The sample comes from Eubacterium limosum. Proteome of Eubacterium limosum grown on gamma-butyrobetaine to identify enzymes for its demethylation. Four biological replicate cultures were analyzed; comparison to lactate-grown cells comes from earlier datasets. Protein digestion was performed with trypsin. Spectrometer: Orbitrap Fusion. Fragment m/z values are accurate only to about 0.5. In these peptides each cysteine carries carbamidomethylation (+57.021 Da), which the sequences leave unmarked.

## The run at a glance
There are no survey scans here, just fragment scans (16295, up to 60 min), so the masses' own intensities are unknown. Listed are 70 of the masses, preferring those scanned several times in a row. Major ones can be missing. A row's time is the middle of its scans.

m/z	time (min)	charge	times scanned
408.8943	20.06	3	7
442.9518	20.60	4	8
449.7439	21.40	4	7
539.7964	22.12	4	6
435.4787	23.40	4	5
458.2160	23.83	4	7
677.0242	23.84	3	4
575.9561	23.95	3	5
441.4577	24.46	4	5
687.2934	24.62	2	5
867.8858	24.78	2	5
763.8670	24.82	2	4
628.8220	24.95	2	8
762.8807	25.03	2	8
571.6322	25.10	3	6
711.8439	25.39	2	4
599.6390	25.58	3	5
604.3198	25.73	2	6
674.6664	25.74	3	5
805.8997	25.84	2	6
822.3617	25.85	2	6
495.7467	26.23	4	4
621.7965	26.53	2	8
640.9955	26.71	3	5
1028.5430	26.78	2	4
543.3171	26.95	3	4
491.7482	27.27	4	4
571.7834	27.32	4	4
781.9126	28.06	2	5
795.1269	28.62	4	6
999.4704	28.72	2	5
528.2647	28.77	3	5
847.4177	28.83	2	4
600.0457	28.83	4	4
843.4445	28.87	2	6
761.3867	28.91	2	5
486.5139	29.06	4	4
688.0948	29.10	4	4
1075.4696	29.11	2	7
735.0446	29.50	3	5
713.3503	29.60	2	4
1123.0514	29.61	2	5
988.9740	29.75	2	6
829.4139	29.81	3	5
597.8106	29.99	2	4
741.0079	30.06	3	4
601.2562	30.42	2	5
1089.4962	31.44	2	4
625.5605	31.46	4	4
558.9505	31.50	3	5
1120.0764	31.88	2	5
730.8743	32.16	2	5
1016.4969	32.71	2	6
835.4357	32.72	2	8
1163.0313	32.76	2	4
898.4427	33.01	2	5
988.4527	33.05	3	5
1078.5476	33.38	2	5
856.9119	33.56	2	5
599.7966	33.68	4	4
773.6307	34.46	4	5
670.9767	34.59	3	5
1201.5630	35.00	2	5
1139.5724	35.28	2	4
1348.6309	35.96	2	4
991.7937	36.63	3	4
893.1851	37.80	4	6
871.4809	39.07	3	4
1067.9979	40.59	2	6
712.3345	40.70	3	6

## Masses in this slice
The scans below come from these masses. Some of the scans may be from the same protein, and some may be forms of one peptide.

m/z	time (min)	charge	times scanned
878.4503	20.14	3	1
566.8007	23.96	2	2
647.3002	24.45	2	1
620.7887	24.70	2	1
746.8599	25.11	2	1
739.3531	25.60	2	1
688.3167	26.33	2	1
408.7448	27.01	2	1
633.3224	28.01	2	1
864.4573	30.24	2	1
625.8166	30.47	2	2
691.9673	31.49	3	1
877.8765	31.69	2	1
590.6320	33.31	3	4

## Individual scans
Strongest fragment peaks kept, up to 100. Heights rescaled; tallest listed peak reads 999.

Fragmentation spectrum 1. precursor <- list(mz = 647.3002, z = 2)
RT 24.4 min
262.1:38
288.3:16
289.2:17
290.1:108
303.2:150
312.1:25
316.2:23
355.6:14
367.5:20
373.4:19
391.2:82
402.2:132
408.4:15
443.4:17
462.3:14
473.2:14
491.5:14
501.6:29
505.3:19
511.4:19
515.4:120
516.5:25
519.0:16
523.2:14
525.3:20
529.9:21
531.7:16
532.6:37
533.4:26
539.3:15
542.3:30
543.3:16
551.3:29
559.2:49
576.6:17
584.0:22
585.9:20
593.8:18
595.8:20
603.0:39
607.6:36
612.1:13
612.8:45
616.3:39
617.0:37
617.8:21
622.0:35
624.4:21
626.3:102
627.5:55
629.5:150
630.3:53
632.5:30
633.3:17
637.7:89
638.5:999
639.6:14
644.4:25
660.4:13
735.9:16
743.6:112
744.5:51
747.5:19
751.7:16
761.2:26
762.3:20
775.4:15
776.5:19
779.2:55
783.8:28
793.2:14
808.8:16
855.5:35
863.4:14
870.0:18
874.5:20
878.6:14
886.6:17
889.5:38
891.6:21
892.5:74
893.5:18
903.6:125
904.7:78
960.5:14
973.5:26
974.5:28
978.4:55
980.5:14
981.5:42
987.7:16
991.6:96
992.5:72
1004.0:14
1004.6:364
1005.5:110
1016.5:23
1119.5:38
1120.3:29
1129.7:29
Peak annotations: [(303.2, "y2+ +QR"), (402.2, "y3+ +V"), (515.4, "y4+ +L"), (644.4, "y5+ +E"), (743.6, "y6+ +V"), (903.6, "y7+ +C"), (1004.6, "y8+ +T"), (290.1, "b2+ +CE"), (391.2, "b3+ +T"), (551.3, "b4+ +C"), (779.2, "b6+ +VE"), (892.5, "b7+ +L"), (991.6, "b8+ +V"), (1119.5, "b9+ +Q"), (626.3, "y5-H2O+"), (761.2, "b6-H2O+"), (973.5, "b8-H2O+"), (262.1, "a2+"), (638.5, "parent-H2O++"), (516.5, "y4+ M+1"), (744.5, "y6+ M+1"), (893.5, "b7+ M+1"), (904.7, "y7+ M+1"), (992.5, "b8+ M+1"), (1005.5, "y8+ M+1"), (1120.3, "b9+ M+1")]
Plausible peptides:
1. CETCVELVQR - 99%

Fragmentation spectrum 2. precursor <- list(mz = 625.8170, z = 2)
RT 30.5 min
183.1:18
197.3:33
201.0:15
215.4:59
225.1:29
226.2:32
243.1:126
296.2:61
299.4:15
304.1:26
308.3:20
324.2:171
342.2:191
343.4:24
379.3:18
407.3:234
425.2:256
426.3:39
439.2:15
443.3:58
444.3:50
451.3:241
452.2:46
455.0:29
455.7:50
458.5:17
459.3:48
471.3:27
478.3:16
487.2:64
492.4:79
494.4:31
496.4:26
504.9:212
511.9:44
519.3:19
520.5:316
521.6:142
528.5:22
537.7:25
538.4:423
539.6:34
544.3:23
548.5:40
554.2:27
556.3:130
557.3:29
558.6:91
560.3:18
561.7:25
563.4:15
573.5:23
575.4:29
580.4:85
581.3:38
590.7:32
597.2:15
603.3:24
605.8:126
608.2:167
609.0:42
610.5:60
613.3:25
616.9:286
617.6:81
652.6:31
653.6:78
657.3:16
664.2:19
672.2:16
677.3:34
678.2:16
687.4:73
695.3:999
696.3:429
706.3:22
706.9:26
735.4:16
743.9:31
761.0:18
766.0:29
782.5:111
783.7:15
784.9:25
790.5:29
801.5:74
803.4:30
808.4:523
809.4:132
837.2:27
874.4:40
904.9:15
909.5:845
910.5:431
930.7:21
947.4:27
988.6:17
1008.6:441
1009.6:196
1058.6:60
Peak annotations: [(304.1, "y2+ +ER"), (451.3, "y3+ +F"), (580.4, "y4+ +E"), (695.3, "y5+ +D"), (808.4, "y6+ +L"), (909.5, "y7+ +T"), (1008.6, "y8+ +V"), (504.9, "y8++"), (243.1, "b2+ +EI"), (342.2, "b3+ +V"), (443.3, "b4+ +T"), (556.3, "b5+ +L"), (947.4, "b8+ +DEF"), (677.3, "y5-H2O+"), (790.5, "y6-H2O+"), (225.1, "b2-H2O+"), (324.2, "b3-H2O+"), (425.2, "b4-H2O+"), (538.4, "b5-H2O+"), (782.5, "b7-H2O+"), (1058.6, "b9-H2O+"), (616.9, "parent-H2O++"), (617.6, "parent-NH3++"), (426.3, "b4-H2O+ M+1"), (452.2, "y3+ M+1"), (539.6, "b5-H2O+ M+1"), (557.3, "b5+ M+1"), (581.3, "y4+ M+1"), (696.3, "y5+ M+1"), (809.4, "y6+ M+1"), (910.5, "y7+ M+1"), (1009.6, "y8+ M+1")]
Plausible peptides:
1. EIVTLDEFER - 99%

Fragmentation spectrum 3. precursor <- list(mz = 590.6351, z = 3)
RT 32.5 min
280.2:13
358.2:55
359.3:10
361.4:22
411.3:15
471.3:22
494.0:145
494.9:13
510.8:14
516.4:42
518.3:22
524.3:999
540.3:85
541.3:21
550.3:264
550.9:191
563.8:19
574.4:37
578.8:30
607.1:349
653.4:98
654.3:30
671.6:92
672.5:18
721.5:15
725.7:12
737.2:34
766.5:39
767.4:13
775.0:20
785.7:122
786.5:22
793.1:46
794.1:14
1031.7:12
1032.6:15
Peak annotations: [(574.4, "y6+"), (494.0, "y10++"), (550.3, "y11++ +I"), (607.1, "y12++ +L"), (671.6, "y13++ +E"), (737.2, "y14++ +M"), (785.7, "y15++ +P"), (524.3, "y15+++"), (540.3, "b5-H2O+"), (653.4, "b6-H2O+"), (766.5, "b7-H2O+"), (516.4, "b10-H2O++"), (775.0, "b15-H2O++"), (541.3, "b5-H2O+ M+1"), (654.3, "b6-H2O+ M+1"), (767.4, "b7-H2O+ M+1")]
Plausible peptides:
1. EAPMELIHAGFGDVVGK - 90%

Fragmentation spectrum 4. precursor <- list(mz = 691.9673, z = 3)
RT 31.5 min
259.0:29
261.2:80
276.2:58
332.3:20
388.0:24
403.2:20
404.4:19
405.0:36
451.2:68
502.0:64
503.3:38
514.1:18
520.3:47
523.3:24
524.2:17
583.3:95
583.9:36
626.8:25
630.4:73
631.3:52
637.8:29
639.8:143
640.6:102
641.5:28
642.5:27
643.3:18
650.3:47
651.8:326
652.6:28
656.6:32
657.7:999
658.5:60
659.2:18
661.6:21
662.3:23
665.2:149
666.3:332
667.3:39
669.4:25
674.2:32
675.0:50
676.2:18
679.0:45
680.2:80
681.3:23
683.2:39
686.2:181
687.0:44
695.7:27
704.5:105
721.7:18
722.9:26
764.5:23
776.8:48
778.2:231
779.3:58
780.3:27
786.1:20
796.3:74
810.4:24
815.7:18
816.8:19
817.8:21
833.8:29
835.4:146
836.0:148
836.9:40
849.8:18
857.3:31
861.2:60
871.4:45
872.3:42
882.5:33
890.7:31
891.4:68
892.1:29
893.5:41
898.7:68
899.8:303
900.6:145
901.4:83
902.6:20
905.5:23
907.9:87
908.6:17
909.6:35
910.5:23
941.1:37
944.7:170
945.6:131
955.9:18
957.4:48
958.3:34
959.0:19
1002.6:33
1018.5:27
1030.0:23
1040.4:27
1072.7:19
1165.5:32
Peak annotations: [(261.2, "y2+ +NK"), (523.3, "y4+ +FD"), (764.5, "y6+ +LQ"), (1002.6, "y8+ +TH"), (1165.5, "y9+ +Y"), (583.3, "y9++"), (639.8, "y10++ +L"), (704.5, "y11++ +E"), (835.4, "y13++ +DF"), (899.8, "y14++ +E"), (276.2, "b2+ +CD"), (405.0, "b3+ +E"), (520.3, "b4+ +D"), (796.3, "b6+ +FE"), (907.9, "b14++"), (778.2, "y12++ or b6-H2O+"), (686.2, "parent-H2O+++")]
Plausible peptides:
1. CDEDFELYTHLQFDNK - 99%

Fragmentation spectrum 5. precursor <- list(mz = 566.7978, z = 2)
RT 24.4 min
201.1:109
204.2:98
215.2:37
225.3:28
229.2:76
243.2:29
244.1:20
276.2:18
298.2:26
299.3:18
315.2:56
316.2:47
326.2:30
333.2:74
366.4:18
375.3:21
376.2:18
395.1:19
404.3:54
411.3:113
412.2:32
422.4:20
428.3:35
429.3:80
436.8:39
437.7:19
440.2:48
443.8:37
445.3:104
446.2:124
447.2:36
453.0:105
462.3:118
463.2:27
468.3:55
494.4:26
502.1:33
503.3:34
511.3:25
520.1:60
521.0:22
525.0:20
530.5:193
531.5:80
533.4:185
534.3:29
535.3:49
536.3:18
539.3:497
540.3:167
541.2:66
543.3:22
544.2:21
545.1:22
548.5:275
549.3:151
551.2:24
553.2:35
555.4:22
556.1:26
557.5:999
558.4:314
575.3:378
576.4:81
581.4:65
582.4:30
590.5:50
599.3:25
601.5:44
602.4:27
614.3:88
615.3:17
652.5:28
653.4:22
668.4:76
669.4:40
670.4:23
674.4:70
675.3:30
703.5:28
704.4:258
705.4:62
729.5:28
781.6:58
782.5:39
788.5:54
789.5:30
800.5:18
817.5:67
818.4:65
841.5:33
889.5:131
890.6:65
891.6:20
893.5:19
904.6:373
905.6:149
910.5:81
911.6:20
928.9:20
Peak annotations: [(204.2, "y2+ +GK"), (333.2, "y3+ +E"), (446.2, "y4+ +L"), (575.3, "y5+ +E"), (674.4, "y6+ +V"), (788.5, "y7+ +N"), (889.5, "y8+ +T"), (445.3, "y8++"), (243.2, "b2+ +EL"), (428.3, "y4-H2O+"), (326.2, "b3-H2O+"), (440.2, "b4-H2O+"), (539.3, "b5-H2O+"), (668.4, "b6-H2O+"), (910.5, "b8-H2O+"), (215.2, "a2+"), (557.5, "parent-H2O++"), (447.2, "y4+ M+1"), (576.4, "y5+ M+1"), (675.3, "y6+ M+1"), (789.5, "y7+ M+1"), (890.6, "y8+ M+1"), (911.6, "b8-H2O+ M+1")]
Plausible peptides:
1. ELTNVELEGK picked at isotope +1 - 90%

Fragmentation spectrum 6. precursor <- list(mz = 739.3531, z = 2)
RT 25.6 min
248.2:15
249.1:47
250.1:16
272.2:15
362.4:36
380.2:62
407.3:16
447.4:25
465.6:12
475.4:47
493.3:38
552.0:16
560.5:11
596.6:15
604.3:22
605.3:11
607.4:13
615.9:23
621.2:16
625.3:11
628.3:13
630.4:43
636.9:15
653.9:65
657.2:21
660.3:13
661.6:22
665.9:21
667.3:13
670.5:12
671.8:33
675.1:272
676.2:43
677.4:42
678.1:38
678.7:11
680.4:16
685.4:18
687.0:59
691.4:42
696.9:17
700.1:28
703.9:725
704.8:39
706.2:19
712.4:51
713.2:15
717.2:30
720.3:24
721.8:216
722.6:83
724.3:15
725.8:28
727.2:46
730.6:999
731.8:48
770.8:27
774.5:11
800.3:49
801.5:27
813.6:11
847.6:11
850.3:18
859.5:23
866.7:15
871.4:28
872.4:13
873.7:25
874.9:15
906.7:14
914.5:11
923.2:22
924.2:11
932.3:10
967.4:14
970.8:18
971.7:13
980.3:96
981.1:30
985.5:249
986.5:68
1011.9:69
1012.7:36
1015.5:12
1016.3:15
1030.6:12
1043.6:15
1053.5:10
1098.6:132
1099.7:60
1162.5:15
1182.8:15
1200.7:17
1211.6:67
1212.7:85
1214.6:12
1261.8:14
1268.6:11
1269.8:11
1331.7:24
Peak annotations: [(800.3, "y6+"), (871.4, "y7+ +A"), (985.5, "y8+ +N"), (1098.6, "y9+ +I"), (1211.6, "y10+ +L"), (675.1, "y11++ +H"), (380.2, "b3+ +EHL"), (493.3, "b4+ +I"), (249.1, "b2-H2O+"), (475.4, "b4-H2O+"), (730.6, "parent-H2O++"), (801.5, "y6+ M+1"), (872.4, "y7+ M+1"), (986.5, "y8+ M+1"), (1099.7, "y9+ M+1")]
Plausible peptides:
1. EHLINAYTEEMK - 99%

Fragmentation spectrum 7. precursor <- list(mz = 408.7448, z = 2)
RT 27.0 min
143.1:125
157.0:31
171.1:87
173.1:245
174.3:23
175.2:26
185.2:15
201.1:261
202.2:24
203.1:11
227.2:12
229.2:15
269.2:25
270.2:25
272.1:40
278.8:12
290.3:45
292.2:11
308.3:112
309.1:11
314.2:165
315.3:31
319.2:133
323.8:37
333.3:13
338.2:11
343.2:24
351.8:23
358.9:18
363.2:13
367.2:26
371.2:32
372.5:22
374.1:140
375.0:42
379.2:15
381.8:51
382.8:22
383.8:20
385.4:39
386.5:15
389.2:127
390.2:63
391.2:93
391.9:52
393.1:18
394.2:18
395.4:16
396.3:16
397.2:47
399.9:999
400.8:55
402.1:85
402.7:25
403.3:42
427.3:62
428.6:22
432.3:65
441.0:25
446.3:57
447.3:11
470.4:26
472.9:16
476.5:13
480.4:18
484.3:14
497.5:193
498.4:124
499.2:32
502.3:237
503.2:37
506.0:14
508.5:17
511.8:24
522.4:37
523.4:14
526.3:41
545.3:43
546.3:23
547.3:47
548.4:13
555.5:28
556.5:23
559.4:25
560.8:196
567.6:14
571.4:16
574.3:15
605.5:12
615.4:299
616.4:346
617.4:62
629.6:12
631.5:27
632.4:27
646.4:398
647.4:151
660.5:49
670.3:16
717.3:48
Peak annotations: [(319.2, "y3+ +GDK"), (432.3, "y4+ +L"), (545.3, "y5+ +L"), (646.4, "y6+ +T"), (171.1, "b2+ +GI"), (272.1, "b3+ +T"), (498.4, "b5+ +LL"), (367.2, "b4-H2O+"), (143.1, "a2+"), (399.9, "parent-H2O++"), (499.2, "b5+ M+1"), (647.4, "y6+ M+1")]
Plausible peptides:
1. GITLLGDK - 98%

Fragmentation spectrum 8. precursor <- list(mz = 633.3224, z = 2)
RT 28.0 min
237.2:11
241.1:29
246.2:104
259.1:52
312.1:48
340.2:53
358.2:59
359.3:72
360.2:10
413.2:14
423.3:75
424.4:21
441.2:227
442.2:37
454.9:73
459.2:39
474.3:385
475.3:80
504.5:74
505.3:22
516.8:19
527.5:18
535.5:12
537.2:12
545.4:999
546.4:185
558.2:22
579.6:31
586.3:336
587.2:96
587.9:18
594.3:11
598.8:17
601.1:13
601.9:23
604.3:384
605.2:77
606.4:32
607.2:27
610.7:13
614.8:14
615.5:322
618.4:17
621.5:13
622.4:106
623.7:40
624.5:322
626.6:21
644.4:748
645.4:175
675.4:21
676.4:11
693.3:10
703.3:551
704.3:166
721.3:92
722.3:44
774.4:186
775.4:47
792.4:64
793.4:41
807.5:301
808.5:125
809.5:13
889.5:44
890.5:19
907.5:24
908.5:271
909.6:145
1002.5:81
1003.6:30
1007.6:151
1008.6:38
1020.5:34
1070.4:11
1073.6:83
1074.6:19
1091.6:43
Peak annotations: [(246.2, "y2+ +AR"), (359.3, "y3+ +L"), (474.3, "y4+ +D"), (545.4, "y5+ +A"), (644.4, "y6+ +V"), (807.5, "y7+ +Y"), (908.5, "y8+ +T"), (454.9, "y8++"), (1007.6, "y9+ +V"), (504.5, "y9++"), (259.1, "b2+ +EE"), (358.2, "b3+ +V"), (459.2, "b4+ +T"), (622.4, "b5+ +Y"), (721.3, "b6+ +V"), (792.4, "b7+ +A"), (907.5, "b8+ +D"), (1020.5, "b9+ +L"), (1091.6, "b10+ +A"), (241.1, "b2-H2O+"), (340.2, "b3-H2O+"), (441.2, "b4-H2O+"), (604.3, "b5-H2O+"), (703.3, "b6-H2O+"), (774.4, "b7-H2O+"), (889.5, "b8-H2O+"), (1002.5, "b9-H2O+"), (1073.6, "b10-H2O+"), (624.5, "parent-H2O++"), (360.2, "y3+ M+1"), (475.3, "y4+ M+1"), (546.4, "y5+ M+1"), (605.2, "b5-H2O+ M+1"), (645.4, "y6+ M+1"), (704.3, "b6-H2O+ M+1"), (722.3, "b6+ M+1"), (775.4, "b7-H2O+ M+1"), (793.4, "b7+ M+1"), (808.5, "y7+ M+1"), (909.6, "y8+ M+1"), (1003.6, "b9-H2O+ M+1"), (1008.6, "y9+ M+1"), (1074.6, "b10-H2O+ M+1")]
Plausible peptides:
1. EEVTYVADLAR - 99%

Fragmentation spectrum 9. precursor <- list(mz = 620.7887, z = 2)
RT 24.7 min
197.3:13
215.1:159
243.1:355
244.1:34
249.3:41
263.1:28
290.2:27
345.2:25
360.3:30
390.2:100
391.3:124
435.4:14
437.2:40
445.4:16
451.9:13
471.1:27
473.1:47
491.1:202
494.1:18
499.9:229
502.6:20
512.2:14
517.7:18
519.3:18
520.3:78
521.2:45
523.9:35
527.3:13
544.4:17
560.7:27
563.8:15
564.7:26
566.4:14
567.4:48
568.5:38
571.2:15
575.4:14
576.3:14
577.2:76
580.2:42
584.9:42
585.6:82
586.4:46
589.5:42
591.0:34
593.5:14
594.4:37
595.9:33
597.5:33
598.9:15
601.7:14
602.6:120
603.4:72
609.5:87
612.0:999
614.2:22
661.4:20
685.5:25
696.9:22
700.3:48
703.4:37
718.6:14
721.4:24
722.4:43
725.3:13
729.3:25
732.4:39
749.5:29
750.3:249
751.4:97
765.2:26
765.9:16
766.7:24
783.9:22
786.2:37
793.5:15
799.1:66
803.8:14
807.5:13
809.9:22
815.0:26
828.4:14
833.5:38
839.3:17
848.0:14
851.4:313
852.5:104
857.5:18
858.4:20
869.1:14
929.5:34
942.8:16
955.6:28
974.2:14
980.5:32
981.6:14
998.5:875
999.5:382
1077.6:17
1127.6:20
Peak annotations: [(290.2, "y2+ +DR"), (391.3, "y3+ +T"), (520.3, "y4+ +E"), (750.3, "y6+ +ET"), (851.4, "y7+ +T"), (998.5, "y8+ +F"), (499.9, "y8++"), (243.1, "b2+ +LE"), (390.2, "b3+ +F"), (721.4, "b6+ +TET"), (732.4, "y6-H2O+"), (980.5, "y8-H2O+"), (703.4, "b6-H2O+"), (215.1, "a2+"), (491.1, "b4+ or y8-H2O++"), (612.0, "parent-H2O++"), (751.4, "y6+ M+1"), (852.5, "y7+ M+1"), (981.6, "y8-H2O+ M+1"), (999.5, "y8+ M+1")]
Plausible peptides:
1. LEFTETETDR - 99%

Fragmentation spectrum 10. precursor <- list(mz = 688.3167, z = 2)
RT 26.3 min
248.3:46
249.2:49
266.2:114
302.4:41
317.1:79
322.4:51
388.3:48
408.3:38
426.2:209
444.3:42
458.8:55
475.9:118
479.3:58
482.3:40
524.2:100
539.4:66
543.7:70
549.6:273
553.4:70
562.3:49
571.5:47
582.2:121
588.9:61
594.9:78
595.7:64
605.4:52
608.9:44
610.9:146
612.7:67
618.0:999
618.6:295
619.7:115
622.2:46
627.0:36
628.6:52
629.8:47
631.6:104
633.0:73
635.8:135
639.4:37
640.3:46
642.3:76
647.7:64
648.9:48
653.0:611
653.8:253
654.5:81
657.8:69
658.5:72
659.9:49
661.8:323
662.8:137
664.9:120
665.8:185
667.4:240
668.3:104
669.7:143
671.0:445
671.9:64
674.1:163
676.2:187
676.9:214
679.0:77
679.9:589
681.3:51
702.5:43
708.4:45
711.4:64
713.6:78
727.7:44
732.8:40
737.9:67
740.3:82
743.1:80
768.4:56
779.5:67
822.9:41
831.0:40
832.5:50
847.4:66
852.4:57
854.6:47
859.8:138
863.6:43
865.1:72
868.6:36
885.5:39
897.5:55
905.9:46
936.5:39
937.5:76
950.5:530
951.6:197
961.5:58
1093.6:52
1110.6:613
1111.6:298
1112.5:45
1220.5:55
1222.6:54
Peak annotations: [(322.4, "y2+ +FR"), (524.2, "y4+ +AM"), (653.0, "y5+ +E"), (740.3, "y6+ +S"), (950.5, "y8+ +PI"), (475.9, "y8++"), (1110.6, "y9+ +C"), (266.2, "b2+ +HQ"), (426.2, "b3+ +C"), (852.4, "b7+"), (1220.5, "y10-H2O+"), (610.9, "y10-H2O++"), (249.2, "b2-NH3+"), (951.6, "y8+ M+1"), (1111.6, "y9+ M+1")]
Plausible peptides:
1. HQCPISEAMFR - 99%

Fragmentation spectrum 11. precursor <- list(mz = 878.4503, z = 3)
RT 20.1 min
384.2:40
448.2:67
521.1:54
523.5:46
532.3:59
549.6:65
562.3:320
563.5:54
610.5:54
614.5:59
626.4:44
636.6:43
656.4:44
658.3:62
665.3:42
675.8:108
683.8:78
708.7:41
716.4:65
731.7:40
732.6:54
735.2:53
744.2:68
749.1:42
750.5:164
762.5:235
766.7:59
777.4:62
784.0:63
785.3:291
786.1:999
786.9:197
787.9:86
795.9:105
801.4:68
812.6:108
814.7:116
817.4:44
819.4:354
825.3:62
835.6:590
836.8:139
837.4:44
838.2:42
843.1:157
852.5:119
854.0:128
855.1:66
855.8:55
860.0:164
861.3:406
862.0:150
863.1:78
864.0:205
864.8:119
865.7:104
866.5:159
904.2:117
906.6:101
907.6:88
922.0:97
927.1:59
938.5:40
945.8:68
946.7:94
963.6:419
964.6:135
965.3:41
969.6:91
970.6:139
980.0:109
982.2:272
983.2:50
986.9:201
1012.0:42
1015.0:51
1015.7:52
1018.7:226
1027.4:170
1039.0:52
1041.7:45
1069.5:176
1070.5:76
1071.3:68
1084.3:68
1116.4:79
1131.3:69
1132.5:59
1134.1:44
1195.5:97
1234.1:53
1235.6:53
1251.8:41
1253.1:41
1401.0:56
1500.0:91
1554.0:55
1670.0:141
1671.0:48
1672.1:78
Peak annotations: [(448.2, "y4+"), (562.3, "y5+ +N"), (762.5, "y7+ +SL"), (819.4, "y8+ +G"), (906.6, "y9+ +S"), (963.6, "y10+ +G"), (970.6, "b8+"), (1069.5, "b9+ +V"), (1401.0, "b12+ +SLM"), (1500.0, "b13+ +V"), (750.5, "b13++"), (786.1, "b14++ +A"), (1670.0, "b15+ +V"), (835.6, "b15++"), (864.0, "b16++ +G"), (980.0, "b19++ +SGS"), (801.4, "y8-H2O+"), (1027.4, "b20-H2O++"), (964.6, "y10+ M+1"), (1070.5, "b9+ M+1"), (1671.0, "b15+ M+1")]
Plausible peptides:
1. ILEEQELDVSLMVAVGSGSLNDSVK picked at isotope +1 - 99%

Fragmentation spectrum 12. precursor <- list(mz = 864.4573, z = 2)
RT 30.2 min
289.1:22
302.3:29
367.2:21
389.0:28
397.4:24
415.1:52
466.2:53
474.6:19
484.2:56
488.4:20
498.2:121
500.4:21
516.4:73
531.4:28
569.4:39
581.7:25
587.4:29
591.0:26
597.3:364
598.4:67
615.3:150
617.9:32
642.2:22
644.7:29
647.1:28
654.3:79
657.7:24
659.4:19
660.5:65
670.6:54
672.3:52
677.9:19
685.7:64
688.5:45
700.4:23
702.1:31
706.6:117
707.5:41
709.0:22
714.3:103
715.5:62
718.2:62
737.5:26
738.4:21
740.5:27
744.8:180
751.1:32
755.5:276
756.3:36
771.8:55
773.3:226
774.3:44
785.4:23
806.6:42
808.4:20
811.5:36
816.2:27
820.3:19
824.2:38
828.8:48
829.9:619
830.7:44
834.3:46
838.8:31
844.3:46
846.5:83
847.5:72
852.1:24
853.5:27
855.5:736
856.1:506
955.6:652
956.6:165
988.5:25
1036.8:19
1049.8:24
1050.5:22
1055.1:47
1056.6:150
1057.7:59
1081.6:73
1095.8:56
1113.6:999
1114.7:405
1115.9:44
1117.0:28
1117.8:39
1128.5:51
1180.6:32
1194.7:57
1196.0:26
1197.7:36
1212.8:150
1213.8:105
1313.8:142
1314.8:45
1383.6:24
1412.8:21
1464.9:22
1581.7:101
Peak annotations: -
Plausible peptides: no peptide assigned

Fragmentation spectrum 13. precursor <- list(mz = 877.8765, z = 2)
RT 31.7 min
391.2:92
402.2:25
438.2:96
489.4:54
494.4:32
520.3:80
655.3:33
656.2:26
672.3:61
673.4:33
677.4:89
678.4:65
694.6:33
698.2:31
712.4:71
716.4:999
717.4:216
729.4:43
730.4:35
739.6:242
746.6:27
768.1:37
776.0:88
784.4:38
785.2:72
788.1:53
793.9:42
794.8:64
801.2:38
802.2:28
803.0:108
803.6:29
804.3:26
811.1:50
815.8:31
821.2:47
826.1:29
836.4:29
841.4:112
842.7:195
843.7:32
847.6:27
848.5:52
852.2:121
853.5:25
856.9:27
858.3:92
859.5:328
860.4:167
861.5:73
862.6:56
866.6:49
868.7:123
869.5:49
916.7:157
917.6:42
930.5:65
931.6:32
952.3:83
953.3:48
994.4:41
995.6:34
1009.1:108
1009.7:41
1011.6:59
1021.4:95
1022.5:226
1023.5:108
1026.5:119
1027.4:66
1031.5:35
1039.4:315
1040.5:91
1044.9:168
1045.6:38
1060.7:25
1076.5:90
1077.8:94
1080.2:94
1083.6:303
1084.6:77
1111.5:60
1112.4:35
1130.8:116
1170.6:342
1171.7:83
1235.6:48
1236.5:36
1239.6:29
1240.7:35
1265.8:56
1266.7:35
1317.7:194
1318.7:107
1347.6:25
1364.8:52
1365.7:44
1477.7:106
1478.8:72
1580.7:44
Peak annotations: [(391.2, "y3+ +SER"), (520.3, "y4+ +E"), (716.4, "y6+ +PV"), (1026.5, "y8+ +FY"), (1083.6, "y9+ +G"), (1170.6, "y10+ +S"), (1317.7, "y11+ +F"), (1477.7, "y12+ +C"), (739.6, "y12++"), (438.2, "b3+ +NYC"), (672.3, "b5+ +FS"), (729.4, "b6+ +G"), (1039.4, "b8+ +FY"), (1235.6, "b10+ +PV"), (1580.7, "b13+ +ESE"), (655.3, "b5-NH3+"), (858.3, "b7-H2O+"), (1021.4, "b8-H2O+"), (1022.5, "b8-NH3+"), (1347.6, "b11-NH3+"), (868.7, "parent-H2O++"), (673.4, "b5+ M+1"), (717.4, "y6+ M+1"), (1023.5, "b8-NH3+ M+1"), (1027.4, "y8+ M+1"), (1040.5, "b8+ M+1"), (1084.6, "y9+ M+1"), (1171.7, "y10+ M+1"), (1236.5, "b10+ M+1"), (1318.7, "y11+ M+1"), (1478.8, "y12+ M+1")]
Plausible peptides:
1. NYCFSGFYPVESER - 99%

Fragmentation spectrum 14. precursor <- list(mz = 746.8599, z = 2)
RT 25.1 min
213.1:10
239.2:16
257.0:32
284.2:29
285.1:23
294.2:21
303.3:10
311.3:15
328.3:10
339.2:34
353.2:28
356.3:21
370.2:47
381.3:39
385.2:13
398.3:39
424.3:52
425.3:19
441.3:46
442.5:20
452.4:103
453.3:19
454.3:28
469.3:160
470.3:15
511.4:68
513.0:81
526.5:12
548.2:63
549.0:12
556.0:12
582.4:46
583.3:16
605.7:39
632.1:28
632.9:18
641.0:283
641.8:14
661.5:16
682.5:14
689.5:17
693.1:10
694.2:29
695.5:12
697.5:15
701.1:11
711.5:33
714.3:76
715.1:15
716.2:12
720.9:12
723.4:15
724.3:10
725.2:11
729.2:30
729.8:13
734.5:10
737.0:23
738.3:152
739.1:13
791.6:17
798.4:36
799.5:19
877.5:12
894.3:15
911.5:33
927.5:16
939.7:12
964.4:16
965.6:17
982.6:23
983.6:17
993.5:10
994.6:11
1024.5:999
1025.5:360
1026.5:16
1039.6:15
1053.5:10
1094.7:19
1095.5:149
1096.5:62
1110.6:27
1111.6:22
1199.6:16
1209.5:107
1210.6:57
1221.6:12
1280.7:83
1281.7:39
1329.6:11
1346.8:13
Peak annotations: [(294.2, "y2+ +FK"), (454.3, "y3+ +C"), (511.4, "y4+ +G"), (582.4, "y5+ +A"), (711.5, "y6+ +E"), (798.4, "y7+ +S"), (1024.5, "y9+ +PE"), (513.0, "y9++"), (1095.5, "y10+ +A"), (1209.5, "y11+ +N"), (1280.7, "y12+ +A"), (641.0, "y12++"), (284.2, "b3+ +VLA"), (398.3, "b4+ +N"), (469.3, "b5+ +A"), (911.5, "b9+"), (982.6, "b10+ +A"), (381.3, "b4-NH3+"), (452.4, "b5-NH3+"), (370.2, "a4+"), (441.3, "a5+"), (453.3, "b5-NH3+ M+1"), (470.3, "b5+ M+1"), (583.3, "y5+ M+1"), (799.5, "y7+ M+1"), (983.6, "b10+ M+1"), (1025.5, "y9+ M+1"), (1096.5, "y10+ M+1"), (1210.6, "y11+ M+1"), (1281.7, "y12+ M+1")]
Plausible peptides:
1. VLANAPESEAGCFK - 99%

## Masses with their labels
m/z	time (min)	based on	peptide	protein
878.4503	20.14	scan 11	ILEEQELDVSLMVAVGSGSLNDSVK picked at isotope +1	3-dehydroquinate synthase (A0AAC9QSI9)
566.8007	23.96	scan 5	ELTNVELEGK picked at isotope +1	rpmC
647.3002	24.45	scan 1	CETCVELVQR	3-dehydroquinate synthase (A0AAC9QSI9)
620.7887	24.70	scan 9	LEFTETETDR	gatC
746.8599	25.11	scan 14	VLANAPESEAGCFK	gatC
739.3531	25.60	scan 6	EHLINAYTEEMK	CRISPR-associated endoribonuclease Cas6 (A0AAC9QSH4)
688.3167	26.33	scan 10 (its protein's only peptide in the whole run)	HQCPISEAMFR	L-serine dehydratase (A0AAC9QU40) (rests on one peptide)
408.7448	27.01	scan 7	GITLLGDK	CRISPR-associated endoribonuclease Cas6 (A0AAC9QSH4)
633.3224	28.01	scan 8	EEVTYVADLAR	gatC
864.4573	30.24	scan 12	not assigned	-
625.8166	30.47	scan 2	EIVTLDEFER	CRISPR-associated endoribonuclease Cas6 (A0AAC9QSH4)
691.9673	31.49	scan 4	CDEDFELYTHLQFDNK	CRISPR-associated endoribonuclease Cas6 (A0AAC9QSH4)
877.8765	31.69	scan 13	NYCFSGFYPVESER	CRISPR-associated endoribonuclease Cas6 (A0AAC9QSH4)
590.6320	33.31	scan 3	EAPMELIHAGFGDVVGK	3-dehydroquinate synthase (A0AAC9QSI9)

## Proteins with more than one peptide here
- Scans 1, 3 and 11: 3 peptides of 3-dehydroquinate synthase (B2M23_04035, A0AAC9QSI9). These scans cover residues 103-127, 182-198 and 217-226 of its 393 residues.
- Scans 2, 4, 6, 7 and 13: 5 peptides of CRISPR-associated endoribonuclease Cas6 (B2M23_03880, A0AAC9QSH4). These scans cover residues 50-63, 88-99, 133-142, 160-175 and 184-191 of its 230 residues.
- Scans 8, 9 and 14: 3 peptides of Aspartyl/glutamyl-tRNA(Asn/Gln) amidotransferase subunit C (gatC, A0A0U3G1G9). These scans cover residues 6-26 and 76-89 of its 95 residues.